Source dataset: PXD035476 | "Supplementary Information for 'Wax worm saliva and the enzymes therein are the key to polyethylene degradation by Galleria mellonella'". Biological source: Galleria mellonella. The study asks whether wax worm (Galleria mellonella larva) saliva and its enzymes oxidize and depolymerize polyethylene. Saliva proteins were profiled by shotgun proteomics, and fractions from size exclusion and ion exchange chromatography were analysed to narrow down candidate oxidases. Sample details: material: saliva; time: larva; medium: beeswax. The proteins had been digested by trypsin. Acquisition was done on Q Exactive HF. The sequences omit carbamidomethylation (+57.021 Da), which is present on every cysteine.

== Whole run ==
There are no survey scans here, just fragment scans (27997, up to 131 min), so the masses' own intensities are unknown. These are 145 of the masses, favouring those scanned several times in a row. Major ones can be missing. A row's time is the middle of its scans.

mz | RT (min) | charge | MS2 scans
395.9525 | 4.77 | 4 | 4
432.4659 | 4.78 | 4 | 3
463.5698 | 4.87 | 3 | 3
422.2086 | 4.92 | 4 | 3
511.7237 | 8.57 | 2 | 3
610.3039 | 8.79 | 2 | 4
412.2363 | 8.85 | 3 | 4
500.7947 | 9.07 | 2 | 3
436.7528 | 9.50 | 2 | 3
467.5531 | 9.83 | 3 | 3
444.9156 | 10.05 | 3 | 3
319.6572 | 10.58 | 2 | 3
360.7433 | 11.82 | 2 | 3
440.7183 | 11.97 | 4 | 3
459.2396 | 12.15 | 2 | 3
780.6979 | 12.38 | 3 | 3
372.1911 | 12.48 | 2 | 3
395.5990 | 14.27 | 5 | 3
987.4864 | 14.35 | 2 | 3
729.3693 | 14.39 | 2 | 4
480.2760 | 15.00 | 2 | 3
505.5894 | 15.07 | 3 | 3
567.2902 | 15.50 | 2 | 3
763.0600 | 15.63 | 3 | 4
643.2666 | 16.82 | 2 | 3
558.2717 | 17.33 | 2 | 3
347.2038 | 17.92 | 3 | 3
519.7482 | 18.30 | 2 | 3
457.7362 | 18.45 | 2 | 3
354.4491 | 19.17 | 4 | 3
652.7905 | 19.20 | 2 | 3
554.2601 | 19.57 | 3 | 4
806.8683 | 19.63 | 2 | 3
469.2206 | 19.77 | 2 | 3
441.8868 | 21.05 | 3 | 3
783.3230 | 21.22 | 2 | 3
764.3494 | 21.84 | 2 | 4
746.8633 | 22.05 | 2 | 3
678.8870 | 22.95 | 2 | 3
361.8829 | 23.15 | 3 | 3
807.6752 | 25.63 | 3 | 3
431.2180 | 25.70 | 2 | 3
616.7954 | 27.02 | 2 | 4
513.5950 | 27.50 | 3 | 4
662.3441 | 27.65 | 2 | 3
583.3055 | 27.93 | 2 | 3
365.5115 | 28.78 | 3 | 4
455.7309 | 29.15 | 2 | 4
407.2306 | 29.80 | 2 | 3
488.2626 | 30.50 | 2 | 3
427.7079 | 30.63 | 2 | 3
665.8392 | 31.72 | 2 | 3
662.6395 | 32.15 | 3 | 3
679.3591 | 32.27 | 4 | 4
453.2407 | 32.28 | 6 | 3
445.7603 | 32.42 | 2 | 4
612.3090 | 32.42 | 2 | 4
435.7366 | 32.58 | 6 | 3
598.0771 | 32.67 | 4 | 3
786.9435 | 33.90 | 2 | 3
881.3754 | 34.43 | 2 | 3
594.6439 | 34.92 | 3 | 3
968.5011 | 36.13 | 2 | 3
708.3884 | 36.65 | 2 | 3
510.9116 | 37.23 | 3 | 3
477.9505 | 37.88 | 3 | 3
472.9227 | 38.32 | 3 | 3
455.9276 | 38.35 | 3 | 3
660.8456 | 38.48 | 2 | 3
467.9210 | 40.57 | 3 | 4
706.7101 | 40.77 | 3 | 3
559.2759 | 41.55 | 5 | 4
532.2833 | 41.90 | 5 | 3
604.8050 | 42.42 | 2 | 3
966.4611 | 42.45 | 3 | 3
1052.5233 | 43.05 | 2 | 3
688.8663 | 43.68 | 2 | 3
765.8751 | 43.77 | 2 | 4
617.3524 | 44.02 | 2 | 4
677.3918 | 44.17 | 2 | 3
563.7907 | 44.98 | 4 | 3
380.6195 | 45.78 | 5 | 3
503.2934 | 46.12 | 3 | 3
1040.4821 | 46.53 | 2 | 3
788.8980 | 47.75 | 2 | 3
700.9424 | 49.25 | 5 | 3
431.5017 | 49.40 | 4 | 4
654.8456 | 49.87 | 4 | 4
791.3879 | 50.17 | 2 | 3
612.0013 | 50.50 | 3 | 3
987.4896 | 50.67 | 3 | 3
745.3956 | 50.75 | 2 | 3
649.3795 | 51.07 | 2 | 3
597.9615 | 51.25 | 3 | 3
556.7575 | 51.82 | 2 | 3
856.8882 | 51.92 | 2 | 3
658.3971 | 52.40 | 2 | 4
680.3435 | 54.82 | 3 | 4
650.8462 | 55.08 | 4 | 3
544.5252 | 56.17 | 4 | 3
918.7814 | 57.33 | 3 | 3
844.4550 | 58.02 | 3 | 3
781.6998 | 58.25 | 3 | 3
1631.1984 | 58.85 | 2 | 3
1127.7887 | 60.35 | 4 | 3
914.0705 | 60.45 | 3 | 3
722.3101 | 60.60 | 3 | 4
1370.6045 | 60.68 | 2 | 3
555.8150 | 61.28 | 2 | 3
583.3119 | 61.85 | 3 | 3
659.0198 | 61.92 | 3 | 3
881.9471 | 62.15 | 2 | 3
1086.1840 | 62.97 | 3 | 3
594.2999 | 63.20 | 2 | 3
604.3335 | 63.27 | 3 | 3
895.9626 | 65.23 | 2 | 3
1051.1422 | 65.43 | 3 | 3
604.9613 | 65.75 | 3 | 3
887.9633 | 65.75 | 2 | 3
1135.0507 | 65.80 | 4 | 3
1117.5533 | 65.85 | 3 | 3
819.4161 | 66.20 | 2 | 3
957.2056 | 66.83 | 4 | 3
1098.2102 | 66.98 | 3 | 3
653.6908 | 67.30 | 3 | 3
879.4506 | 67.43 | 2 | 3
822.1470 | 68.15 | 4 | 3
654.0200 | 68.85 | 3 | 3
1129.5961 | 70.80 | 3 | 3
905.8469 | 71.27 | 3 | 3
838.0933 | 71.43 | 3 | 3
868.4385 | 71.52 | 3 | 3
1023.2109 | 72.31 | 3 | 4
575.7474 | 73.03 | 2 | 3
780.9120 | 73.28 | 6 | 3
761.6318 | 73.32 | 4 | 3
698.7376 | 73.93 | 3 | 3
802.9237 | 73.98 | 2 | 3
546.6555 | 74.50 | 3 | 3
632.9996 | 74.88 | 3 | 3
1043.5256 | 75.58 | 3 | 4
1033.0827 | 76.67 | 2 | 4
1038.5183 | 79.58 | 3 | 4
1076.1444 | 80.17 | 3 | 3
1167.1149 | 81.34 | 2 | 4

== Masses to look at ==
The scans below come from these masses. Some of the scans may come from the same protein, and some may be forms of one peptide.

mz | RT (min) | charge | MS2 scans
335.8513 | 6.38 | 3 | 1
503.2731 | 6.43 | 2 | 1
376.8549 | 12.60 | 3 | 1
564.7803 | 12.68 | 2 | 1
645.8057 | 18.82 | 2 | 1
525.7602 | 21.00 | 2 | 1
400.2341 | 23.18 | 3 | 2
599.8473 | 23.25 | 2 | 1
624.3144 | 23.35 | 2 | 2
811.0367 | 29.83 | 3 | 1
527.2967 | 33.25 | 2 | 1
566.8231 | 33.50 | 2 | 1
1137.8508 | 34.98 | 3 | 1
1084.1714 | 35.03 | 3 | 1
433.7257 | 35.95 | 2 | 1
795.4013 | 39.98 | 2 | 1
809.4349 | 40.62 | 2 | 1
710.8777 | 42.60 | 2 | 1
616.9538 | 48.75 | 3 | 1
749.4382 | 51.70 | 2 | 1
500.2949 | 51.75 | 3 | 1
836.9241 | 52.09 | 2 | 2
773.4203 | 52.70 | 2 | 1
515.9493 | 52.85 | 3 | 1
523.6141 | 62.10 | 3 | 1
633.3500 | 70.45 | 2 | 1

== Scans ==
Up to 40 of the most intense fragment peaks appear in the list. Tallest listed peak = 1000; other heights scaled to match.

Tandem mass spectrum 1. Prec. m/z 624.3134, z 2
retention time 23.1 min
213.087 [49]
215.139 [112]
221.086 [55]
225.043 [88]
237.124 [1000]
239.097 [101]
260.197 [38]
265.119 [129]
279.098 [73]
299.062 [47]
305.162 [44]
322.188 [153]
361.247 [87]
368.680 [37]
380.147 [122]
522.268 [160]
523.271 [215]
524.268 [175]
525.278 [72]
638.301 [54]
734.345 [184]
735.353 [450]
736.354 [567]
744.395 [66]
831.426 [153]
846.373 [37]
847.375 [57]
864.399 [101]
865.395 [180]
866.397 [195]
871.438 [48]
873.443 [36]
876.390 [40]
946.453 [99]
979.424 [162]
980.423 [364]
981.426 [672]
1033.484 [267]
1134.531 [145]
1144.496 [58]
Candidates, best first:
1) ITSDSGYYTLK | good
Assigned peaks: 1033.484 y(9) | 831.426 y(7) | 1134.531 y(10) | 215.139 b(2) | 946.453 y(8) | 361.247 y(3) | 744.395 y(6) | 260.197 y(2)

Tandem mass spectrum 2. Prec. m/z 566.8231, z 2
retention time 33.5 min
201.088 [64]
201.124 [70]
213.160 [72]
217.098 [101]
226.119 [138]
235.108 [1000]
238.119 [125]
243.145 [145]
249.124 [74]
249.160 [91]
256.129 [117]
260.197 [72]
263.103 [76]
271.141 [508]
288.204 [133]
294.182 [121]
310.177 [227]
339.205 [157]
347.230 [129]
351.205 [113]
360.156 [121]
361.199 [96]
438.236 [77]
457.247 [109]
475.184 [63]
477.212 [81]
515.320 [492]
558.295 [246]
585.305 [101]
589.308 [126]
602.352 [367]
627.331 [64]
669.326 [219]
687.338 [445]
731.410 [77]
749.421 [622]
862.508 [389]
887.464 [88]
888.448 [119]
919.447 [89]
Candidates, best first:
1) GNVIFSPASIK | firm
Assigned peaks: 749.421 y(7) | 271.141 b(3) | 515.320 y(5) | 862.508 y(8) | 602.352 y(6) | 243.145 a(3) | 347.230 y(3) | 238.119 internal SPA-H2O | 256.129 internal SPA | 249.160 y(5)-H2O++ | 731.410 y(7)-H2O | 260.197 y(2)

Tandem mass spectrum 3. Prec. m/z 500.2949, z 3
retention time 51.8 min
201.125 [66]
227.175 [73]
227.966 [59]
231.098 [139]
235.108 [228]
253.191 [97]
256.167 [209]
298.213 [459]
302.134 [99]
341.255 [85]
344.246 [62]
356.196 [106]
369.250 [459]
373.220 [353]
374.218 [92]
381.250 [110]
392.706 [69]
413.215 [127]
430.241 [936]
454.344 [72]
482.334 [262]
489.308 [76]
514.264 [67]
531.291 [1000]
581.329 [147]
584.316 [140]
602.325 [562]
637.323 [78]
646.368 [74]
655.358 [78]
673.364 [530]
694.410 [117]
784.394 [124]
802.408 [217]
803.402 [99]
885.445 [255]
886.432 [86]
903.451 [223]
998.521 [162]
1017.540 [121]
Candidates, best first:
1) LALAILTEAATGPTR isolated at M+1 | firm
Assigned peaks: 531.291 y(5) | 430.241 y(4) | 602.325 y(6) | 673.364 y(7) | 369.250 b(4) | 298.213 b(3) | 373.220 y(3) | 482.334 b(5) | 885.445 y(9)-H2O | 903.451 y(9) | 802.408 y(8) | 256.167 internal ALA | 998.521 y(10)-H2O | 584.316 y(6)-H2O | 231.098 internal TE | 413.215 y(4)-NH3 | 784.394 y(8)-H2O | 356.196 y(3)-NH3 | 302.134 internal TEA | 886.432 y(9)-NH3 | 341.255 a(4) | 655.358 y(7)-H2O | 227.175 internal IL | 392.706 y(8)-H2O++ | 514.264 y(5)-NH3

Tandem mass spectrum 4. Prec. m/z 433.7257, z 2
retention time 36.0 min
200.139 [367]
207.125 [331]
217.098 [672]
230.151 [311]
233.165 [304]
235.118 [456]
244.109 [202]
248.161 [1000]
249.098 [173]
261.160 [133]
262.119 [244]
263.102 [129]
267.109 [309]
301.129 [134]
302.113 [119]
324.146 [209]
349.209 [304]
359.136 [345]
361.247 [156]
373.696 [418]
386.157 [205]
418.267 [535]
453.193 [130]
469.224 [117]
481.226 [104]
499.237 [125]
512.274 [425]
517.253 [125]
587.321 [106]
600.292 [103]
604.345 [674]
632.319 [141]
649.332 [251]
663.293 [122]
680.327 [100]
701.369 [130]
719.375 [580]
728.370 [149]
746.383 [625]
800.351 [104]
Candidates, best first:
1) FDWGLTK | firm
Assigned peaks: 248.161 y(2) | 604.345 y(5) | 719.375 y(6) | 418.267 y(4) | 359.136 internal DWG | 230.151 y(2)-H2O | 361.247 y(3) | 701.369 y(6)-H2O | 263.102 b(2) | 587.321 y(5)-NH3

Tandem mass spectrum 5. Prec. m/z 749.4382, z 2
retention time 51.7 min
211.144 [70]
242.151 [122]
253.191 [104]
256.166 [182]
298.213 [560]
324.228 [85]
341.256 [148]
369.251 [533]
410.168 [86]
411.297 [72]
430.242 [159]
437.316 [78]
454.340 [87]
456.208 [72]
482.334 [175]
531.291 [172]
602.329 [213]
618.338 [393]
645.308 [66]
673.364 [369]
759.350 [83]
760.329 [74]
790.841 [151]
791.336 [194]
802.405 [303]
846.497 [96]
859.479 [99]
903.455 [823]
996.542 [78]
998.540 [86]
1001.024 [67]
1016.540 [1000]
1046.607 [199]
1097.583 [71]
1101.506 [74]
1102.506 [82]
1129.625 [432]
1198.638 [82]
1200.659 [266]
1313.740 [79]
Candidates, best first:
1) LALAILTEAATGPTR | firm
Assigned peaks: 1016.540 y(10) | 903.455 y(9) | 298.213 b(3) | 369.251 b(4) | 1129.625 y(11) | 673.364 y(7) | 802.405 y(8) | 1200.659 y(12) | 602.329 y(6) | 256.166 internal ALA | 482.334 b(5) | 531.291 y(5) | 430.242 y(4) | 341.256 a(4) | 454.340 a(5) | 1313.740 y(13) | 411.297 internal LAIL

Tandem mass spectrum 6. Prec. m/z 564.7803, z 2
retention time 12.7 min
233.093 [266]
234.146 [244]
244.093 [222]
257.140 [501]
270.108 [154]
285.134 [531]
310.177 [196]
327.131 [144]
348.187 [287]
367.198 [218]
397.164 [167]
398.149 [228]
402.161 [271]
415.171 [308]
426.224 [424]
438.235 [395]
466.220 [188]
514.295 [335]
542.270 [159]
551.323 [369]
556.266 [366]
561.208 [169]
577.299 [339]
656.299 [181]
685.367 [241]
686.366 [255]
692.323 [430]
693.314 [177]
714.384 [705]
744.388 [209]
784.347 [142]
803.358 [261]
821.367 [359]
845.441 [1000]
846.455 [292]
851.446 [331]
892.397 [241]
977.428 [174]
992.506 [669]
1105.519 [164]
Candidates, best first:
1) YNHYLAGYK | firm
Assigned peaks: 714.384 y(6) | 426.224 y(7)++ | 438.235 y(4) | 551.323 y(5) | 556.266 precursor-NH3++ | 851.446 y(7) | 415.171 b(3) | 398.149 b(3)-NH3 | 367.198 y(3) | 310.177 y(2) | 561.208 b(4)-NH3 | 397.164 b(3)-H2O

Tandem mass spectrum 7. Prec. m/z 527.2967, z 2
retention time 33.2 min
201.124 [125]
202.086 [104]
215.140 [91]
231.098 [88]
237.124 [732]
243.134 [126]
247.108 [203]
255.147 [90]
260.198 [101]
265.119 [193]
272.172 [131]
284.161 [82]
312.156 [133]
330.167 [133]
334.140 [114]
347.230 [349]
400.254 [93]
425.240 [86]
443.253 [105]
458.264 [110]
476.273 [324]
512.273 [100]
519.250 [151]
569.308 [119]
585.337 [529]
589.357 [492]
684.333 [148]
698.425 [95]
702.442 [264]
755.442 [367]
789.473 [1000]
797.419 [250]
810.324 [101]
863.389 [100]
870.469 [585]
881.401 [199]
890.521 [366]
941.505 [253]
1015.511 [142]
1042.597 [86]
Candidates, best first:
1) YTSIIESLK | firm
Assigned peaks: 789.473 y(7) | 237.124 a(2) | 589.357 y(5) | 890.521 y(8) | 347.230 y(3) | 476.273 y(4) | 702.442 y(6) | 247.108 b(2)-H2O | 265.119 b(2) | 330.167 internal IES | 312.156 internal IES-H2O | 243.134 internal IE | 201.124 internal SI | 334.140 b(3)-H2O | 458.264 y(4)-H2O | 443.253 internal SIIE | 260.198 y(2) | 215.140 internal IE-CO

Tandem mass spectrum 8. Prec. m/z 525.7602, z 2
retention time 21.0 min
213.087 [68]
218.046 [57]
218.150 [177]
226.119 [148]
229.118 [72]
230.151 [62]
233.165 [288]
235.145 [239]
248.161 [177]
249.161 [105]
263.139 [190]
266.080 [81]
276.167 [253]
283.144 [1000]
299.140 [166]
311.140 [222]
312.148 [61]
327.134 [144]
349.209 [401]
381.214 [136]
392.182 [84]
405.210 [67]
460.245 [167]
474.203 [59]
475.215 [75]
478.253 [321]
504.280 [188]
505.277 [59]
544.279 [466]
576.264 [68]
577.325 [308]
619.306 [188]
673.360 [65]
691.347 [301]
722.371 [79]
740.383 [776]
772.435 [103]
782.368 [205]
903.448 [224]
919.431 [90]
Candidates, best first:
1) FYYVETTK | firm
Assigned peaks: 283.144 a(2) | 740.383 y(6) | 349.209 y(3) | 478.253 y(4) | 577.325 y(5) | 235.145 internal YV-CO | 903.448 y(7) | 311.140 b(2) | 263.139 internal YV | 248.161 y(2) | 460.245 y(4)-H2O | 299.140 internal YY-CO | 327.134 internal YY | 392.182 internal YVE | 722.371 y(6)-H2O | 229.118 internal VE | 230.151 y(2)-H2O | 474.203 b(3)

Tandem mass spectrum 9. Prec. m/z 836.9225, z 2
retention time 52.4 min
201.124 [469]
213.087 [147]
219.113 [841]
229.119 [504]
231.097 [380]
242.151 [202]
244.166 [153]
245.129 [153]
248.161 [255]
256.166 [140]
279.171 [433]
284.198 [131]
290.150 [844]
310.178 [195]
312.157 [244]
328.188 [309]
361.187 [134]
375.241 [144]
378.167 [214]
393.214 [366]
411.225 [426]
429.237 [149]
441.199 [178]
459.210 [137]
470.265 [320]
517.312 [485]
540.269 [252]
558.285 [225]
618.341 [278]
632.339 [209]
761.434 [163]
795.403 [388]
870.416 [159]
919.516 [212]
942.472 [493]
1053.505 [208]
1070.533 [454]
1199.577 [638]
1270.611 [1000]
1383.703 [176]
Candidates, best first:
1) FAAIAEQFYDTQLR | firm
Assigned peaks: 1270.611 y(10) | 290.150 b(3) | 219.113 b(2) | 1199.577 y(9) | 942.472 y(7) | 517.312 y(4) | 1070.533 y(8) | 795.403 y(6) | 632.339 y(5) | 1053.505 y(8)-NH3 | 242.151 internal QL | 1383.703 y(11) | 256.166 internal AAI

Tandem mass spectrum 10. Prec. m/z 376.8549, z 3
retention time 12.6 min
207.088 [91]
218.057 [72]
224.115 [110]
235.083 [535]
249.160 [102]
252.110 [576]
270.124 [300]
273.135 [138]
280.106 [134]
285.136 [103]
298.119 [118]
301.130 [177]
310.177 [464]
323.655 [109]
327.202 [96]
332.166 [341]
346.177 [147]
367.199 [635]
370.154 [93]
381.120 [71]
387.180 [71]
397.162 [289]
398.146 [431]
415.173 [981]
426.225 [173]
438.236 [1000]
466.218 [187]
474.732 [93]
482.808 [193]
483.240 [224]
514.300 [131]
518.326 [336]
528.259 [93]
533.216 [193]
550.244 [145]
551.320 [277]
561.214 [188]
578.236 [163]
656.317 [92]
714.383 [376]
Same neutral mass as scan 6, in a different charge state and at about the same time. The peaks in common include scan 6's b(3), y(2), y(3), y(4), y(5), y(6) and y(7)++.
Candidates, best first:
1) YNHYLAGYK | firm
Assigned peaks: 438.236 y(4) | 415.173 b(3) | 367.199 y(3) | 252.110 internal NH | 310.177 y(2) | 398.146 b(3)-NH3 | 714.383 y(6) | 397.162 b(3)-H2O | 551.320 y(5) | 561.214 b(4)-NH3 | 301.130 internal HY | 426.225 y(7)++ | 578.236 b(4) | 550.244 a(4) | 273.135 internal HY-CO | 224.115 internal NH-CO | 474.732 y(8)-NH3++ | 528.259 internal NHYL | 387.180 a(3)

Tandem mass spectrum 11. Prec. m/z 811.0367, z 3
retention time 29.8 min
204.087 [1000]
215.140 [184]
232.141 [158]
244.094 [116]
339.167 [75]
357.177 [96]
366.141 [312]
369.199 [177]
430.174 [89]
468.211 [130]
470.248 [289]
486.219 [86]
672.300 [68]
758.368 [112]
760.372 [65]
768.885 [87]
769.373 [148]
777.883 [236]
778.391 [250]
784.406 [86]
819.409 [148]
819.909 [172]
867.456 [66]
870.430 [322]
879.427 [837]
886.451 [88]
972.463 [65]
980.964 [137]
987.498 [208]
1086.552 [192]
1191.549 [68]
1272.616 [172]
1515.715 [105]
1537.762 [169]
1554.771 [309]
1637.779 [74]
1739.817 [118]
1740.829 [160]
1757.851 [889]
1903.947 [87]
Candidates, best first:
1) EINEWVTNVTHGR plus an N-glycan near 876 Da; its composition is open | good
Assigned peaks: 204.087 oxonium HexNAc | 1757.851 Y1 | 879.427 Y1++ | 366.141 oxonium HexHexNAc | 1554.771 Y0 | 470.248 y(4) | 778.391 Y0++ 13C | 777.883 Y0++ | 215.140 a(2) | 369.199 y(3) | 232.141 y(2) | 980.964 Y2++ | 468.211 b(4)-H2O | 244.094 internal NE | 357.177 b(3) | 430.174 internal NEW | 486.219 b(4) | 784.406 y(7) | 339.167 b(3)-H2O | 672.300 b(5)

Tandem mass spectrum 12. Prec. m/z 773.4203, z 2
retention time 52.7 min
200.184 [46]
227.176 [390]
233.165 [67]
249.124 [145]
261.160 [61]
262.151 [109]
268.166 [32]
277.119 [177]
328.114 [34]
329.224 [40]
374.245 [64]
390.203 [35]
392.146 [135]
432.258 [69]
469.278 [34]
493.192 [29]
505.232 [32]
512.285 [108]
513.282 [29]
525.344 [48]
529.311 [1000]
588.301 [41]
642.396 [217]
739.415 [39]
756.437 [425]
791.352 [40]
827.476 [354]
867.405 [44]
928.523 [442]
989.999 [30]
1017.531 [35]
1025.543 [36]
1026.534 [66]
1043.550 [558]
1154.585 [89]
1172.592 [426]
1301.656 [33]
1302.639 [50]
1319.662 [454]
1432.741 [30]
Candidates, best first:
1) LLFEDTANLPGISR | firm
Assigned peaks: 529.311 y(5) | 1043.550 y(10) | 1319.662 y(12) | 928.523 y(9) | 1172.592 y(11) | 756.437 y(7) | 227.176 b(2) | 827.476 y(8) | 642.396 y(6) | 277.119 internal FE | 249.124 internal FE-CO | 392.146 internal FED | 262.151 y(2) | 512.285 y(5)-NH3 | 1154.585 b(11)-NH3 | 432.258 y(4) | 233.165 internal LF-CO | 374.245 b(3) | 261.160 internal LF | 1302.639 y(12)-NH3 | 739.415 y(7)-NH3 | 1025.543 y(10)-H2O | 390.203 internal LFE | 1017.531 b(9) | 1301.656 y(12)-H2O | 505.232 internal LFED | 268.166 internal LPG | 1432.741 y(13) | 493.192 internal FEDT

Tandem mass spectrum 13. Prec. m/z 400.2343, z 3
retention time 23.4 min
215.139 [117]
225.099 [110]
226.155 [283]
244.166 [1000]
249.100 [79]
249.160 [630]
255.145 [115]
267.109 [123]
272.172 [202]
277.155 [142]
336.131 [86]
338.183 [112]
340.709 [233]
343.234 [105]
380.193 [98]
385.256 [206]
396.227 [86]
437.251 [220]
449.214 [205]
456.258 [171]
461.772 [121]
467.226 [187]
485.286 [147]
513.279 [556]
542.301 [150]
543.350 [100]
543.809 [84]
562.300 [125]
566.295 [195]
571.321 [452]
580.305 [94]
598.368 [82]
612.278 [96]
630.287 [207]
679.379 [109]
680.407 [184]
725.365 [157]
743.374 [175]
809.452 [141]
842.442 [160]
Candidates, best first:
1) IYLEHSIVPK | firm
Assigned peaks: 244.166 y(2) | 249.160 a(2) | 226.155 y(2)-H2O | 340.709 y(6)++ | 437.251 internal HSIV | 467.226 internal LEHS | 680.407 y(6) | 743.374 b(6) | 725.365 b(6)-H2O | 277.155 b(2) | 809.452 y(7) | 461.772 y(8)++ | 338.183 internal HSI | 343.234 y(3) | 543.350 y(5) | 380.193 internal LEH | 396.227 y(7)-H2O++

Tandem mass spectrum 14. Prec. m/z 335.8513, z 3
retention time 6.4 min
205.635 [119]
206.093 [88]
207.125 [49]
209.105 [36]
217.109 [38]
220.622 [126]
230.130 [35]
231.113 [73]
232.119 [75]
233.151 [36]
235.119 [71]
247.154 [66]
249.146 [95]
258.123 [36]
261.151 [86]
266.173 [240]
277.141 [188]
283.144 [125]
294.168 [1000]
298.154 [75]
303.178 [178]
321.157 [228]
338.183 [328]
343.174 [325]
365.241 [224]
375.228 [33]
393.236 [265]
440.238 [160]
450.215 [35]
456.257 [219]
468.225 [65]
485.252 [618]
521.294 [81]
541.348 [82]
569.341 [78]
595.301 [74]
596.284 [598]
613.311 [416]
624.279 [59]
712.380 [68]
Candidates, best first:
1) RHVQFYR | firm
Assigned peaks: 294.168 b(2) | 485.252 y(3) | 596.284 y(4)-NH3 | 613.311 y(4) | 338.183 y(2) | 393.236 b(3) | 266.173 a(2) | 321.157 y(2)-NH3 | 365.241 a(3) | 277.141 b(2)-NH3 | 261.151 b(4)++ | 521.294 b(4) | 595.301 y(4)-H2O | 712.380 y(5) | 468.225 y(3)-NH3 | 375.228 b(3)-H2O

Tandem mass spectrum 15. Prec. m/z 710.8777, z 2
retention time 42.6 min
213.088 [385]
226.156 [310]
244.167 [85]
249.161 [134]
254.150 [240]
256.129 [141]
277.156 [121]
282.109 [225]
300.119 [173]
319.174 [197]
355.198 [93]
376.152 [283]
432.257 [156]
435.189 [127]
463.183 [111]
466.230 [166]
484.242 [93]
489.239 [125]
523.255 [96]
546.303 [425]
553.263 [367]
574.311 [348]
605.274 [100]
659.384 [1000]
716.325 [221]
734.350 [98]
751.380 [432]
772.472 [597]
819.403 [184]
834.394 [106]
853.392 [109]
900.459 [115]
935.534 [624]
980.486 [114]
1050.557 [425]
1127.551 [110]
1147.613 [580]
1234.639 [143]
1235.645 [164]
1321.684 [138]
Candidates, best first:
1) VSSPDYILNLGSR | firm
Assigned peaks: 659.384 y(6) | 935.534 y(8) | 772.472 y(7) | 1147.613 y(10) | 546.303 y(5) | 1050.557 y(9) | 213.088 internal PD | 574.311 y(10)++ | 376.152 internal PDY | 282.109 internal SPD-H2O | 319.174 y(3) | 300.119 internal SPD | 1235.645 y(11) 13C | 432.257 y(4) | 1234.639 y(11) | 256.129 b(3)-H2O | 1321.684 y(12) | 249.161 internal YI-CO | 489.239 internal PDYI | 277.156 internal YI | 463.183 internal SPDY

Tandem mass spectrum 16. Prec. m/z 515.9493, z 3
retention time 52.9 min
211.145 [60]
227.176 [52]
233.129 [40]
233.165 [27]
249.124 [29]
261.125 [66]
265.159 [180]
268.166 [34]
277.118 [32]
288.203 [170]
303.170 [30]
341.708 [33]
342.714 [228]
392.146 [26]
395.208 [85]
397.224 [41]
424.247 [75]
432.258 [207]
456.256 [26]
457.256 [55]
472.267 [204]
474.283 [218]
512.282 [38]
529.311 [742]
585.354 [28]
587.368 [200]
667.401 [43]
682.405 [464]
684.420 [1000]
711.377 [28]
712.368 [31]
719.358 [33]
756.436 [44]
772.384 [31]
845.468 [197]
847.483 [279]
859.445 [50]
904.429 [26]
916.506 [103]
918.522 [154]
The same neutral mass as scan 12, at another charge and at about the same time. The peaks in common include scan 12's b(2), y(4), y(5) and y(7).
Candidates, best first:
1) LLFEDTANLPGISR | good
Assigned peaks: 529.311 y(5) | 432.258 y(4) | 265.159 y(5)++ | 227.176 b(2) | 756.436 y(7) | 512.282 y(5)-NH3 | 268.166 internal LPG | 719.358 b(6) | 772.384 b(7)-H2O | 456.256 y(9)-NH3++ | 392.146 internal FED
Another precursor seems to contribute: LAYPIWLR (2+, m/z 516.31): 288.203 y(2) | 474.283 y(3) | 587.368 y(4) | 684.420 y(5) | 847.483 y(6) | 918.522 y(7)

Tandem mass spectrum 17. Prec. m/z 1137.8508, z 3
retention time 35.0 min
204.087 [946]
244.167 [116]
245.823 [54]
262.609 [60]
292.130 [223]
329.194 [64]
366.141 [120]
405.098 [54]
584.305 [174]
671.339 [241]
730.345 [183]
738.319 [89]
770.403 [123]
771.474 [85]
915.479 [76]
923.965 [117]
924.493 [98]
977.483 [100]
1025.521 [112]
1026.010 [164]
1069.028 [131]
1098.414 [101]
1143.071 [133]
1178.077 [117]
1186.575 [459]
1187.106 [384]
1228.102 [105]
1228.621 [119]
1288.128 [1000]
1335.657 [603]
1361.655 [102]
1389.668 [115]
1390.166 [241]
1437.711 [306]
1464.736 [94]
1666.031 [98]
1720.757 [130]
Candidates, best first:
1) YQFSPNATKPGTFYVSPNEPK, glycosylated (about 1038 Da of glycan, composition uncertain), taking the precursor as the M+1 isotope peak | good
Assigned peaks: 1288.128 Y1++ | 204.087 oxonium HexNAc | 1335.657 y(12) | 1186.575 Y0++ | 1390.166 Y2++ 13C | 671.339 y(6) | 292.130 b(2) | 584.305 y(5) | 770.403 y(7) | 366.141 oxonium HexHexNAc | 923.965 y(17)++ | 244.167 y(2) | 1389.668 Y2++

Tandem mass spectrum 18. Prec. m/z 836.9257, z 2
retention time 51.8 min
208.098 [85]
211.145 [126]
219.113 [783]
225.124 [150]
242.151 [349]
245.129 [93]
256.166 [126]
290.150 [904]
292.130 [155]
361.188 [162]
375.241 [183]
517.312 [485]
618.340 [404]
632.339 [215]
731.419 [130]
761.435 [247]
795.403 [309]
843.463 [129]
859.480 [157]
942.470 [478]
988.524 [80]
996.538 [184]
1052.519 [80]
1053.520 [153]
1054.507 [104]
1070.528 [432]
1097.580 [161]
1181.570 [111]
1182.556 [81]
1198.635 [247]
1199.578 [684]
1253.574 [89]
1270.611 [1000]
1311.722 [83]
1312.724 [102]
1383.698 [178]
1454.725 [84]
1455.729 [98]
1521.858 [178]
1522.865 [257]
Same precursor as scan 9. Recurring here: that scan's y(4), y(5), y(6), y(7), y(8), y(9), y(10) and y(11).
Candidates, best first:
1) FAAIAEQFYDTQLR | firm
Assigned peaks: 1270.611 y(10) | 290.150 b(3) | 219.113 b(2) | 1199.578 y(9) | 517.312 y(4) | 942.470 y(7) | 1070.528 y(8) | 242.151 internal QL | 795.403 y(6) | 632.339 y(5) | 1383.698 y(11) | 256.166 internal AAI | 1181.570 y(9)-H2O | 1455.729 y(12) 13C | 1253.574 y(10)-NH3 | 1454.725 y(12) | 1182.556 y(9)-NH3 | 1052.519 y(8)-H2O

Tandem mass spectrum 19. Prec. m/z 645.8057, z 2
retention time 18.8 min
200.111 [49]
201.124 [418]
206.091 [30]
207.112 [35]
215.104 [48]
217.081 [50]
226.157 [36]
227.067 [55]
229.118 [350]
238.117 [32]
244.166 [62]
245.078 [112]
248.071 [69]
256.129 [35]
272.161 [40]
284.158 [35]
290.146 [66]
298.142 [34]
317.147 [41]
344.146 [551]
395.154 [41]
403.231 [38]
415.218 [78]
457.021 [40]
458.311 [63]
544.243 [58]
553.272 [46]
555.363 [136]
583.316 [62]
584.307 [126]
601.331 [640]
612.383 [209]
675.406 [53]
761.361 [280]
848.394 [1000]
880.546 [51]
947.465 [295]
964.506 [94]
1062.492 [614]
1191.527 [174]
Candidates, best first:
1) VEDVSCPTIDR | firm
Assigned peaks: 848.394 y(7) | 601.331 y(5) | 1062.492 y(9) | 344.146 b(3) | 201.124 a(2) | 229.118 b(2) | 947.465 y(8) | 761.361 y(6) | 1191.527 y(10) | 584.307 y(5)-NH3 | 245.078 internal ED | 248.071 internal SC | 290.146 y(2) | 583.316 y(5)-H2O | 227.067 internal ED-H2O | 217.081 internal ED-CO | 215.104 internal DV | 403.231 y(3)

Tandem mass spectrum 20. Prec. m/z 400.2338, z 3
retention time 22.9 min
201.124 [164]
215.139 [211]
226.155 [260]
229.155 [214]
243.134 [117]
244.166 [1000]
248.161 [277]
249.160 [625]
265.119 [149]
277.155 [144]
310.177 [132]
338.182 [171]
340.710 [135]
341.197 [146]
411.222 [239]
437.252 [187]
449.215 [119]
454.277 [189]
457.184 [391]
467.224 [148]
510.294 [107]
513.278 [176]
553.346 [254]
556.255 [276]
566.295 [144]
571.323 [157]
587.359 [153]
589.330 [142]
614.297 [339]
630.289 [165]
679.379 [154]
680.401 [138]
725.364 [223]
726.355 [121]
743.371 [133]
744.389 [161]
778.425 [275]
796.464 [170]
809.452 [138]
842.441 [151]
Same precursor as scan 13. Recurring here: that scan's b(2), b(6), y(2), y(6), y(6)++ and y(7).
Candidates, best first:
1) IYLEHSIVPK | firm
Assigned peaks: 244.166 y(2) | 249.160 a(2) | 226.155 y(2)-H2O | 725.364 b(6)-H2O | 437.252 internal HSIV | 338.182 internal HSI | 467.224 internal LEHS | 277.155 b(2) | 680.401 y(6) | 809.452 y(7) | 340.710 y(6)++ | 743.371 b(6)

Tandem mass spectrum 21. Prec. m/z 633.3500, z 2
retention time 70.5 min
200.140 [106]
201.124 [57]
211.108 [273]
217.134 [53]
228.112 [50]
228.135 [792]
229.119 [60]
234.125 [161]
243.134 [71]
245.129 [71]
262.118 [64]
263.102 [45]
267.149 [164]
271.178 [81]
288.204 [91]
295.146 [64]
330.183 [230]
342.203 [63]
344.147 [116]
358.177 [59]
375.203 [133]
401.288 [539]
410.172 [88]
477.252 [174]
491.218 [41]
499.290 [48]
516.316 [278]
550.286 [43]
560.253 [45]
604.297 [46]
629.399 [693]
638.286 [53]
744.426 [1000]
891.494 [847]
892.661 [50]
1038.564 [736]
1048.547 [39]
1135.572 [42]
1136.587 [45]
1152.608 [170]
Candidates, best first:
1) LNFFDIDLLR | firm
Assigned peaks: 744.426 y(6) | 891.494 y(7) | 228.135 b(2) | 1038.564 y(8) | 629.399 y(5) | 401.288 y(3) | 516.316 y(4) | 211.108 b(2)-NH3 | 1152.608 y(9) | 267.149 internal FF-CO | 234.125 internal NF-CO | 375.203 b(3) | 344.147 internal DID | 200.140 a(2) | 288.204 y(2) | 410.172 internal FFD | 271.178 y(2)-NH3 | 262.118 internal NF | 295.146 internal FF | 342.203 internal IDL | 229.119 internal DI | 358.177 b(3)-NH3 | 201.124 internal DI-CO | 499.290 y(4)-NH3 | 263.102 internal FD | 1135.572 y(9)-NH3 | 491.218 internal FDID

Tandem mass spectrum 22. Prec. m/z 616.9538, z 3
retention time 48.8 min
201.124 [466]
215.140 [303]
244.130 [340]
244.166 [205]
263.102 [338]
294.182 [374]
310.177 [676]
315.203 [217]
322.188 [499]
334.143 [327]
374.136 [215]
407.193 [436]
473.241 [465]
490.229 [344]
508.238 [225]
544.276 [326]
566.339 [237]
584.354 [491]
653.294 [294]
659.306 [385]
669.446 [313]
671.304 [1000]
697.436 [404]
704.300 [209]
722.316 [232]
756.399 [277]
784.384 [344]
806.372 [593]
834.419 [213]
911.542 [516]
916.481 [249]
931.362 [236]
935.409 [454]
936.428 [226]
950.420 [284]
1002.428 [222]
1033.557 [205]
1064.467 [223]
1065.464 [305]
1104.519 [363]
Candidates, best first:
1) KDYTYIEEFDAYYK isolated at M+1 | firm
Assigned peaks: 671.304 b(5) | 310.177 y(2) | 806.372 y(6) | 473.241 y(3) | 935.409 y(7) | 407.193 b(3) | 659.306 y(5) | 784.384 b(6) | 490.229 b(4)-H2O | 244.130 b(2) | 263.102 internal FD | 334.143 internal FDA | 544.276 y(4) | 1065.464 y(8) 13C | 653.294 b(5)-H2O | 508.238 b(4) | 1064.467 y(8)

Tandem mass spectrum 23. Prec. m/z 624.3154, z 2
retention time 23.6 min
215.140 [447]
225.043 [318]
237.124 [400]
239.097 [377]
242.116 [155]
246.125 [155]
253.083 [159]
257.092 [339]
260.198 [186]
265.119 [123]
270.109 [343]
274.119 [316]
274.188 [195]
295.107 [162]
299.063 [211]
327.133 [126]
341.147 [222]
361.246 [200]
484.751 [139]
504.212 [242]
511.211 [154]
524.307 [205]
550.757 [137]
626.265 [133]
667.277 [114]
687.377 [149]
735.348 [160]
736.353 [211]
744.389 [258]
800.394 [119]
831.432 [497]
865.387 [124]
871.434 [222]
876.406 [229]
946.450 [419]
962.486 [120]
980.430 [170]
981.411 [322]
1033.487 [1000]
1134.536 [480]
Same precursor as scan 1. Recurring here: that scan's b(2), y(2), y(3), y(6), y(7), y(8), y(9) and y(10).
Candidates, best first:
1) ITSDSGYYTLK | firm
Assigned peaks: 1033.487 y(9) | 831.432 y(7) | 1134.536 y(10) | 215.140 b(2) | 946.450 y(8) | 744.389 y(6) | 524.307 y(4) | 361.246 y(3) | 260.198 y(2) | 687.377 y(5)

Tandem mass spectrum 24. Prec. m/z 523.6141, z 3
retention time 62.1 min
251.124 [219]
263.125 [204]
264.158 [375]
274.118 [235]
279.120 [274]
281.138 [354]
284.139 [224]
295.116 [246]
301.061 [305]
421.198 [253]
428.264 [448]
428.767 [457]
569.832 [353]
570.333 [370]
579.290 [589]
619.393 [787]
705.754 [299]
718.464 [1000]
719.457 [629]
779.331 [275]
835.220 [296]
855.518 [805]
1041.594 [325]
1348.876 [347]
Candidates, best first: unknown

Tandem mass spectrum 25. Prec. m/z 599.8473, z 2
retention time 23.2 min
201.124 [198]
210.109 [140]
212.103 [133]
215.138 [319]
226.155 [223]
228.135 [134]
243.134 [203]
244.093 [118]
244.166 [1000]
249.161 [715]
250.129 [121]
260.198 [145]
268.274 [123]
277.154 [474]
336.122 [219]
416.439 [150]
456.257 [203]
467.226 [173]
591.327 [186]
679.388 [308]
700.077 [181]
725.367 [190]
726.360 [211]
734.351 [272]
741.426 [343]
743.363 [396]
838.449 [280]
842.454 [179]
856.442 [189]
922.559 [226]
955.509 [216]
Same neutral mass as scan 20, in a different charge state and at about the same time. Shared peaks include scan 20's b(2), b(6) and y(2).
Candidates, best first:
1) IYLEHSIVPK | good
Assigned peaks: 244.166 y(2) | 249.161 a(2) | 277.154 b(2) | 743.363 b(6) | 838.449 b(7)-H2O | 955.509 b(8) | 725.367 b(6)-H2O | 856.442 b(7) | 591.327 precursor-NH3++

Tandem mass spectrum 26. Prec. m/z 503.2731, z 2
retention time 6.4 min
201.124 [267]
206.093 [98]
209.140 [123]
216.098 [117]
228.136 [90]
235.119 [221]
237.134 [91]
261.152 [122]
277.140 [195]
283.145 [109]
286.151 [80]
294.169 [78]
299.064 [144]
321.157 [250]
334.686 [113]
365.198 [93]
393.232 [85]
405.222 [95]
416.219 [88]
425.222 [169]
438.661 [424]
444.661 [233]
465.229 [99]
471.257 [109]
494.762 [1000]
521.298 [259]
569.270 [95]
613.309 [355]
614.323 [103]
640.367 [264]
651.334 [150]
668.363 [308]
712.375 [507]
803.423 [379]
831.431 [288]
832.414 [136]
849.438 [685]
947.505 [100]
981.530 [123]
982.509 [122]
Same neutral mass as scan 14, at another charge and at about the same time. Shared peaks include scan 14's b(2), b(3), b(4), b(4)++, y(4) and y(5).
Candidates, best first:
1) RHVQFYR | firm
Assigned peaks: 494.762 precursor-NH3++ | 849.438 y(6) | 712.375 y(5) | 613.309 y(4) | 668.363 b(5) | 831.431 b(6) | 640.367 a(5) | 521.298 b(4) | 321.157 y(2)-NH3 | 277.140 b(2)-NH3 | 425.222 y(6)++ | 651.334 b(5)-NH3 | 832.414 y(6)-NH3 | 209.140 internal HV-CO | 261.152 b(4)++ | 334.686 b(5)++ | 237.134 internal HV | 228.136 internal VQ | 416.219 b(6)++ | 393.232 b(3) | 294.169 b(2)

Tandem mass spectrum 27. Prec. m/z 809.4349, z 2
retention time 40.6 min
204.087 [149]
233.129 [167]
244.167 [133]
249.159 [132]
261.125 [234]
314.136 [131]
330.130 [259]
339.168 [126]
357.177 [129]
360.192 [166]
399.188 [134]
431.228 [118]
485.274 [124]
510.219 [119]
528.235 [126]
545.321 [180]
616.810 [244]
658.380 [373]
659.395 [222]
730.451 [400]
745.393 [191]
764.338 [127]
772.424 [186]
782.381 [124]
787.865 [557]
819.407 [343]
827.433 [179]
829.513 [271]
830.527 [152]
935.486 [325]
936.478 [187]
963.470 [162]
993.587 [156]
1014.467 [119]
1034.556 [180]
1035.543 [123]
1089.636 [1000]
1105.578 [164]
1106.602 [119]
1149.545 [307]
Candidates, best first:
1) VDDPTPYVASNLVVK isolated at M+1 | fair
Assigned peaks: 1089.636 y(10) | 730.451 y(7) | 829.513 y(8) | 330.130 b(3) | 545.321 y(10)++ | 360.192 internal PYV | 314.136 internal DPT | 528.235 b(5) | 510.219 b(5)-H2O | 431.228 internal PYVA

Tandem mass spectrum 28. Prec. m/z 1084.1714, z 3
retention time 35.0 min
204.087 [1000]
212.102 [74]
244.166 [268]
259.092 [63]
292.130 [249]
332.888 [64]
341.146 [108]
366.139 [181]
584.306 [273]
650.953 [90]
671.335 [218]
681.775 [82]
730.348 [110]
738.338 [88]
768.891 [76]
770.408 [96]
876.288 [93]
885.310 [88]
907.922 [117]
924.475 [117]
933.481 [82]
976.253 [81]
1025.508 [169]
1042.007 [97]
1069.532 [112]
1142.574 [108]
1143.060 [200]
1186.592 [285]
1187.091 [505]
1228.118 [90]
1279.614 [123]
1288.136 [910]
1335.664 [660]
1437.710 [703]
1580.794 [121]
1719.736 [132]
Candidates, best first:
1) YQFSPNATKPGTFYVSPNEPK with an N-glycan of about 876 Da, composition not settled, taking the precursor as the M+2 isotope peak | good
Assigned peaks: 204.087 oxonium HexNAc | 1288.136 Y1++ | 1335.664 y(12) | 1187.091 Y0++ 13C | 1186.592 Y0++ | 584.306 y(5) | 244.166 y(2) | 292.130 b(2) | 671.335 y(6) | 366.139 oxonium HexHexNAc | 341.146 internal PNE | 770.408 y(7) | 212.102 internal PN

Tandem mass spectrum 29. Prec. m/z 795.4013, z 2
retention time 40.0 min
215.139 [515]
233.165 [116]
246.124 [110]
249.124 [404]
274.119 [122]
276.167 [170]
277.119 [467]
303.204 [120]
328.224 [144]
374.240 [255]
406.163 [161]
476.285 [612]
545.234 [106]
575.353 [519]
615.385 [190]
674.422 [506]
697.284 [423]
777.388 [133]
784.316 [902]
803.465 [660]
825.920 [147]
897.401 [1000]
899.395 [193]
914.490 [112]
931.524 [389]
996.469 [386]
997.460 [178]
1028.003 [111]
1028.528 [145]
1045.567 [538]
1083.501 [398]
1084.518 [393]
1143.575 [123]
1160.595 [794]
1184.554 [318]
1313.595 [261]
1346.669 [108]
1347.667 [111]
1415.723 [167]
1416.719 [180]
Candidates, best first:
1) VGSWDNQEVVSLTR | fair
Assigned peaks: 1160.595 y(10) | 803.465 y(7) | 476.285 y(4) | 1045.567 y(9) | 575.353 y(5) | 674.422 y(6) | 931.524 y(8) | 276.167 y(2) | 1143.575 y(10)-NH3 | 914.490 y(8)-NH3 | 1347.667 y(11) 13C | 1346.669 y(11) | 545.234 b(5)

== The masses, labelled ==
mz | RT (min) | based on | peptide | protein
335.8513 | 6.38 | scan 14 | RHVQFYR | Uncharacterized protein LOC113523245 isoform X1 (A0A6J1X9H4)
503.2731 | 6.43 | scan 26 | RHVQFYR | Uncharacterized protein LOC113523245 isoform X1 (A0A6J1X9H4)
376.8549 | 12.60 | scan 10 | YNHYLAGYK | Uncharacterized protein LOC113523245 isoform X1 (A0A6J1X9H4)
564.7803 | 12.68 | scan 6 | YNHYLAGYK | Uncharacterized protein LOC113523245 isoform X1 (A0A6J1X9H4)
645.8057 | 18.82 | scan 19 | VEDVSCPTIDR | Uncharacterized protein LOC113523245 isoform X1 (A0A6J1X9H4)
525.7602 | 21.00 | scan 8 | FYYVETTK | Uncharacterized protein LOC113520269 (A0ABM3MSH6)
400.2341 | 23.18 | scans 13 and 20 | IYLEHSIVPK | Uncharacterized protein LOC113520269 (A0ABM3MSH6)
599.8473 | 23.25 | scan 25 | IYLEHSIVPK | Uncharacterized protein LOC113520269 (A0ABM3MSH6)
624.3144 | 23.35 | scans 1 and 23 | ITSDSGYYTLK | Uncharacterized protein LOC113523245 isoform X1 (A0A6J1X9H4)
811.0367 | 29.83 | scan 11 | EINEWVTNVTHGR plus an N-glycan near 876 Da; its composition is open | Uncharacterized protein LOC113520269 (A0ABM3MSH6)
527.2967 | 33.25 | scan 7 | YTSIIESLK | Uncharacterized protein LOC113520269 (A0ABM3MSH6)
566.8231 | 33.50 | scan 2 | GNVIFSPASIK | Uncharacterized protein LOC113520269 (A0ABM3MSH6)
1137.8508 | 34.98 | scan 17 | YQFSPNATKPGTFYVSPNEPK, glycosylated (about 1038 Da of glycan, composition uncertain), taking the precursor as the M+1 isotope peak | Uncharacterized protein LOC113520269 (A0ABM3MSH6)
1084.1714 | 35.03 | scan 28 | YQFSPNATKPGTFYVSPNEPK plus an N-glycan near 876 Da; its composition is open, taking the precursor as the M+2 isotope peak | Uncharacterized protein LOC113520269 (A0ABM3MSH6)
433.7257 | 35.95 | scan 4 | FDWGLTK | Uncharacterized protein LOC113520269 (A0ABM3MSH6)
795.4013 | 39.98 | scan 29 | VGSWDNQEVVSLTR (uncertain) | -
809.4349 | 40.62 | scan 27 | VDDPTPYVASNLVVK isolated at M+1 (uncertain) | Uncharacterized protein LOC113520269 (A0ABM3MSH6), if the peptide is right
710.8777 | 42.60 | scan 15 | VSSPDYILNLGSR | Uncharacterized protein LOC113520269 (A0ABM3MSH6)
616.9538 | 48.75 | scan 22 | KDYTYIEEFDAYYK isolated at M+1 | Uncharacterized protein LOC113523245 isoform X1 (A0A6J1X9H4)
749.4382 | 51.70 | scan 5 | LALAILTEAATGPTR | Uncharacterized protein LOC113520269 (A0ABM3MSH6)
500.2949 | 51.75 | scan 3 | LALAILTEAATGPTR isolated at M+1 | Uncharacterized protein LOC113520269 (A0ABM3MSH6)
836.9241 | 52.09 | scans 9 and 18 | FAAIAEQFYDTQLR | Uncharacterized protein LOC113520269 (A0ABM3MSH6)
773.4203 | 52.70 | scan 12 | LLFEDTANLPGISR | Uncharacterized protein LOC113520269 (A0ABM3MSH6)
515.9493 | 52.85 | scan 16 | LLFEDTANLPGISR | Uncharacterized protein LOC113520269 (A0ABM3MSH6)
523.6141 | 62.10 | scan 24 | no label | -
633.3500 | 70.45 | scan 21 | LNFFDIDLLR | Uncharacterized protein LOC113520269 (A0ABM3MSH6)

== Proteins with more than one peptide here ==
- Scans 1, 6, 10, 14, 19, 22, 23 and 26: 5 peptides of Uncharacterized protein LOC113523245 isoform X1 (LOC113523245, A0A6J1X9H4). These scans cover residues 18-38, 155-165, 219-227 and 229-239 of its 293 residues.
- Scans 2, 3, 4, 5, 7, 8, 9, 11, 12, 13, 15, 16, 17, 18, 20, 21, 25 and 28: 12 peptides of Uncharacterized protein LOC113520269 (LOC113520269, A0ABM3MSH6). These scans cover residues 80-86, 105-119, 139-170, 173-186, 199-211, 240-260, 271-278, 354-367, 506-515 and 523-533 of its 901 residues. Scan 27 may belong here too.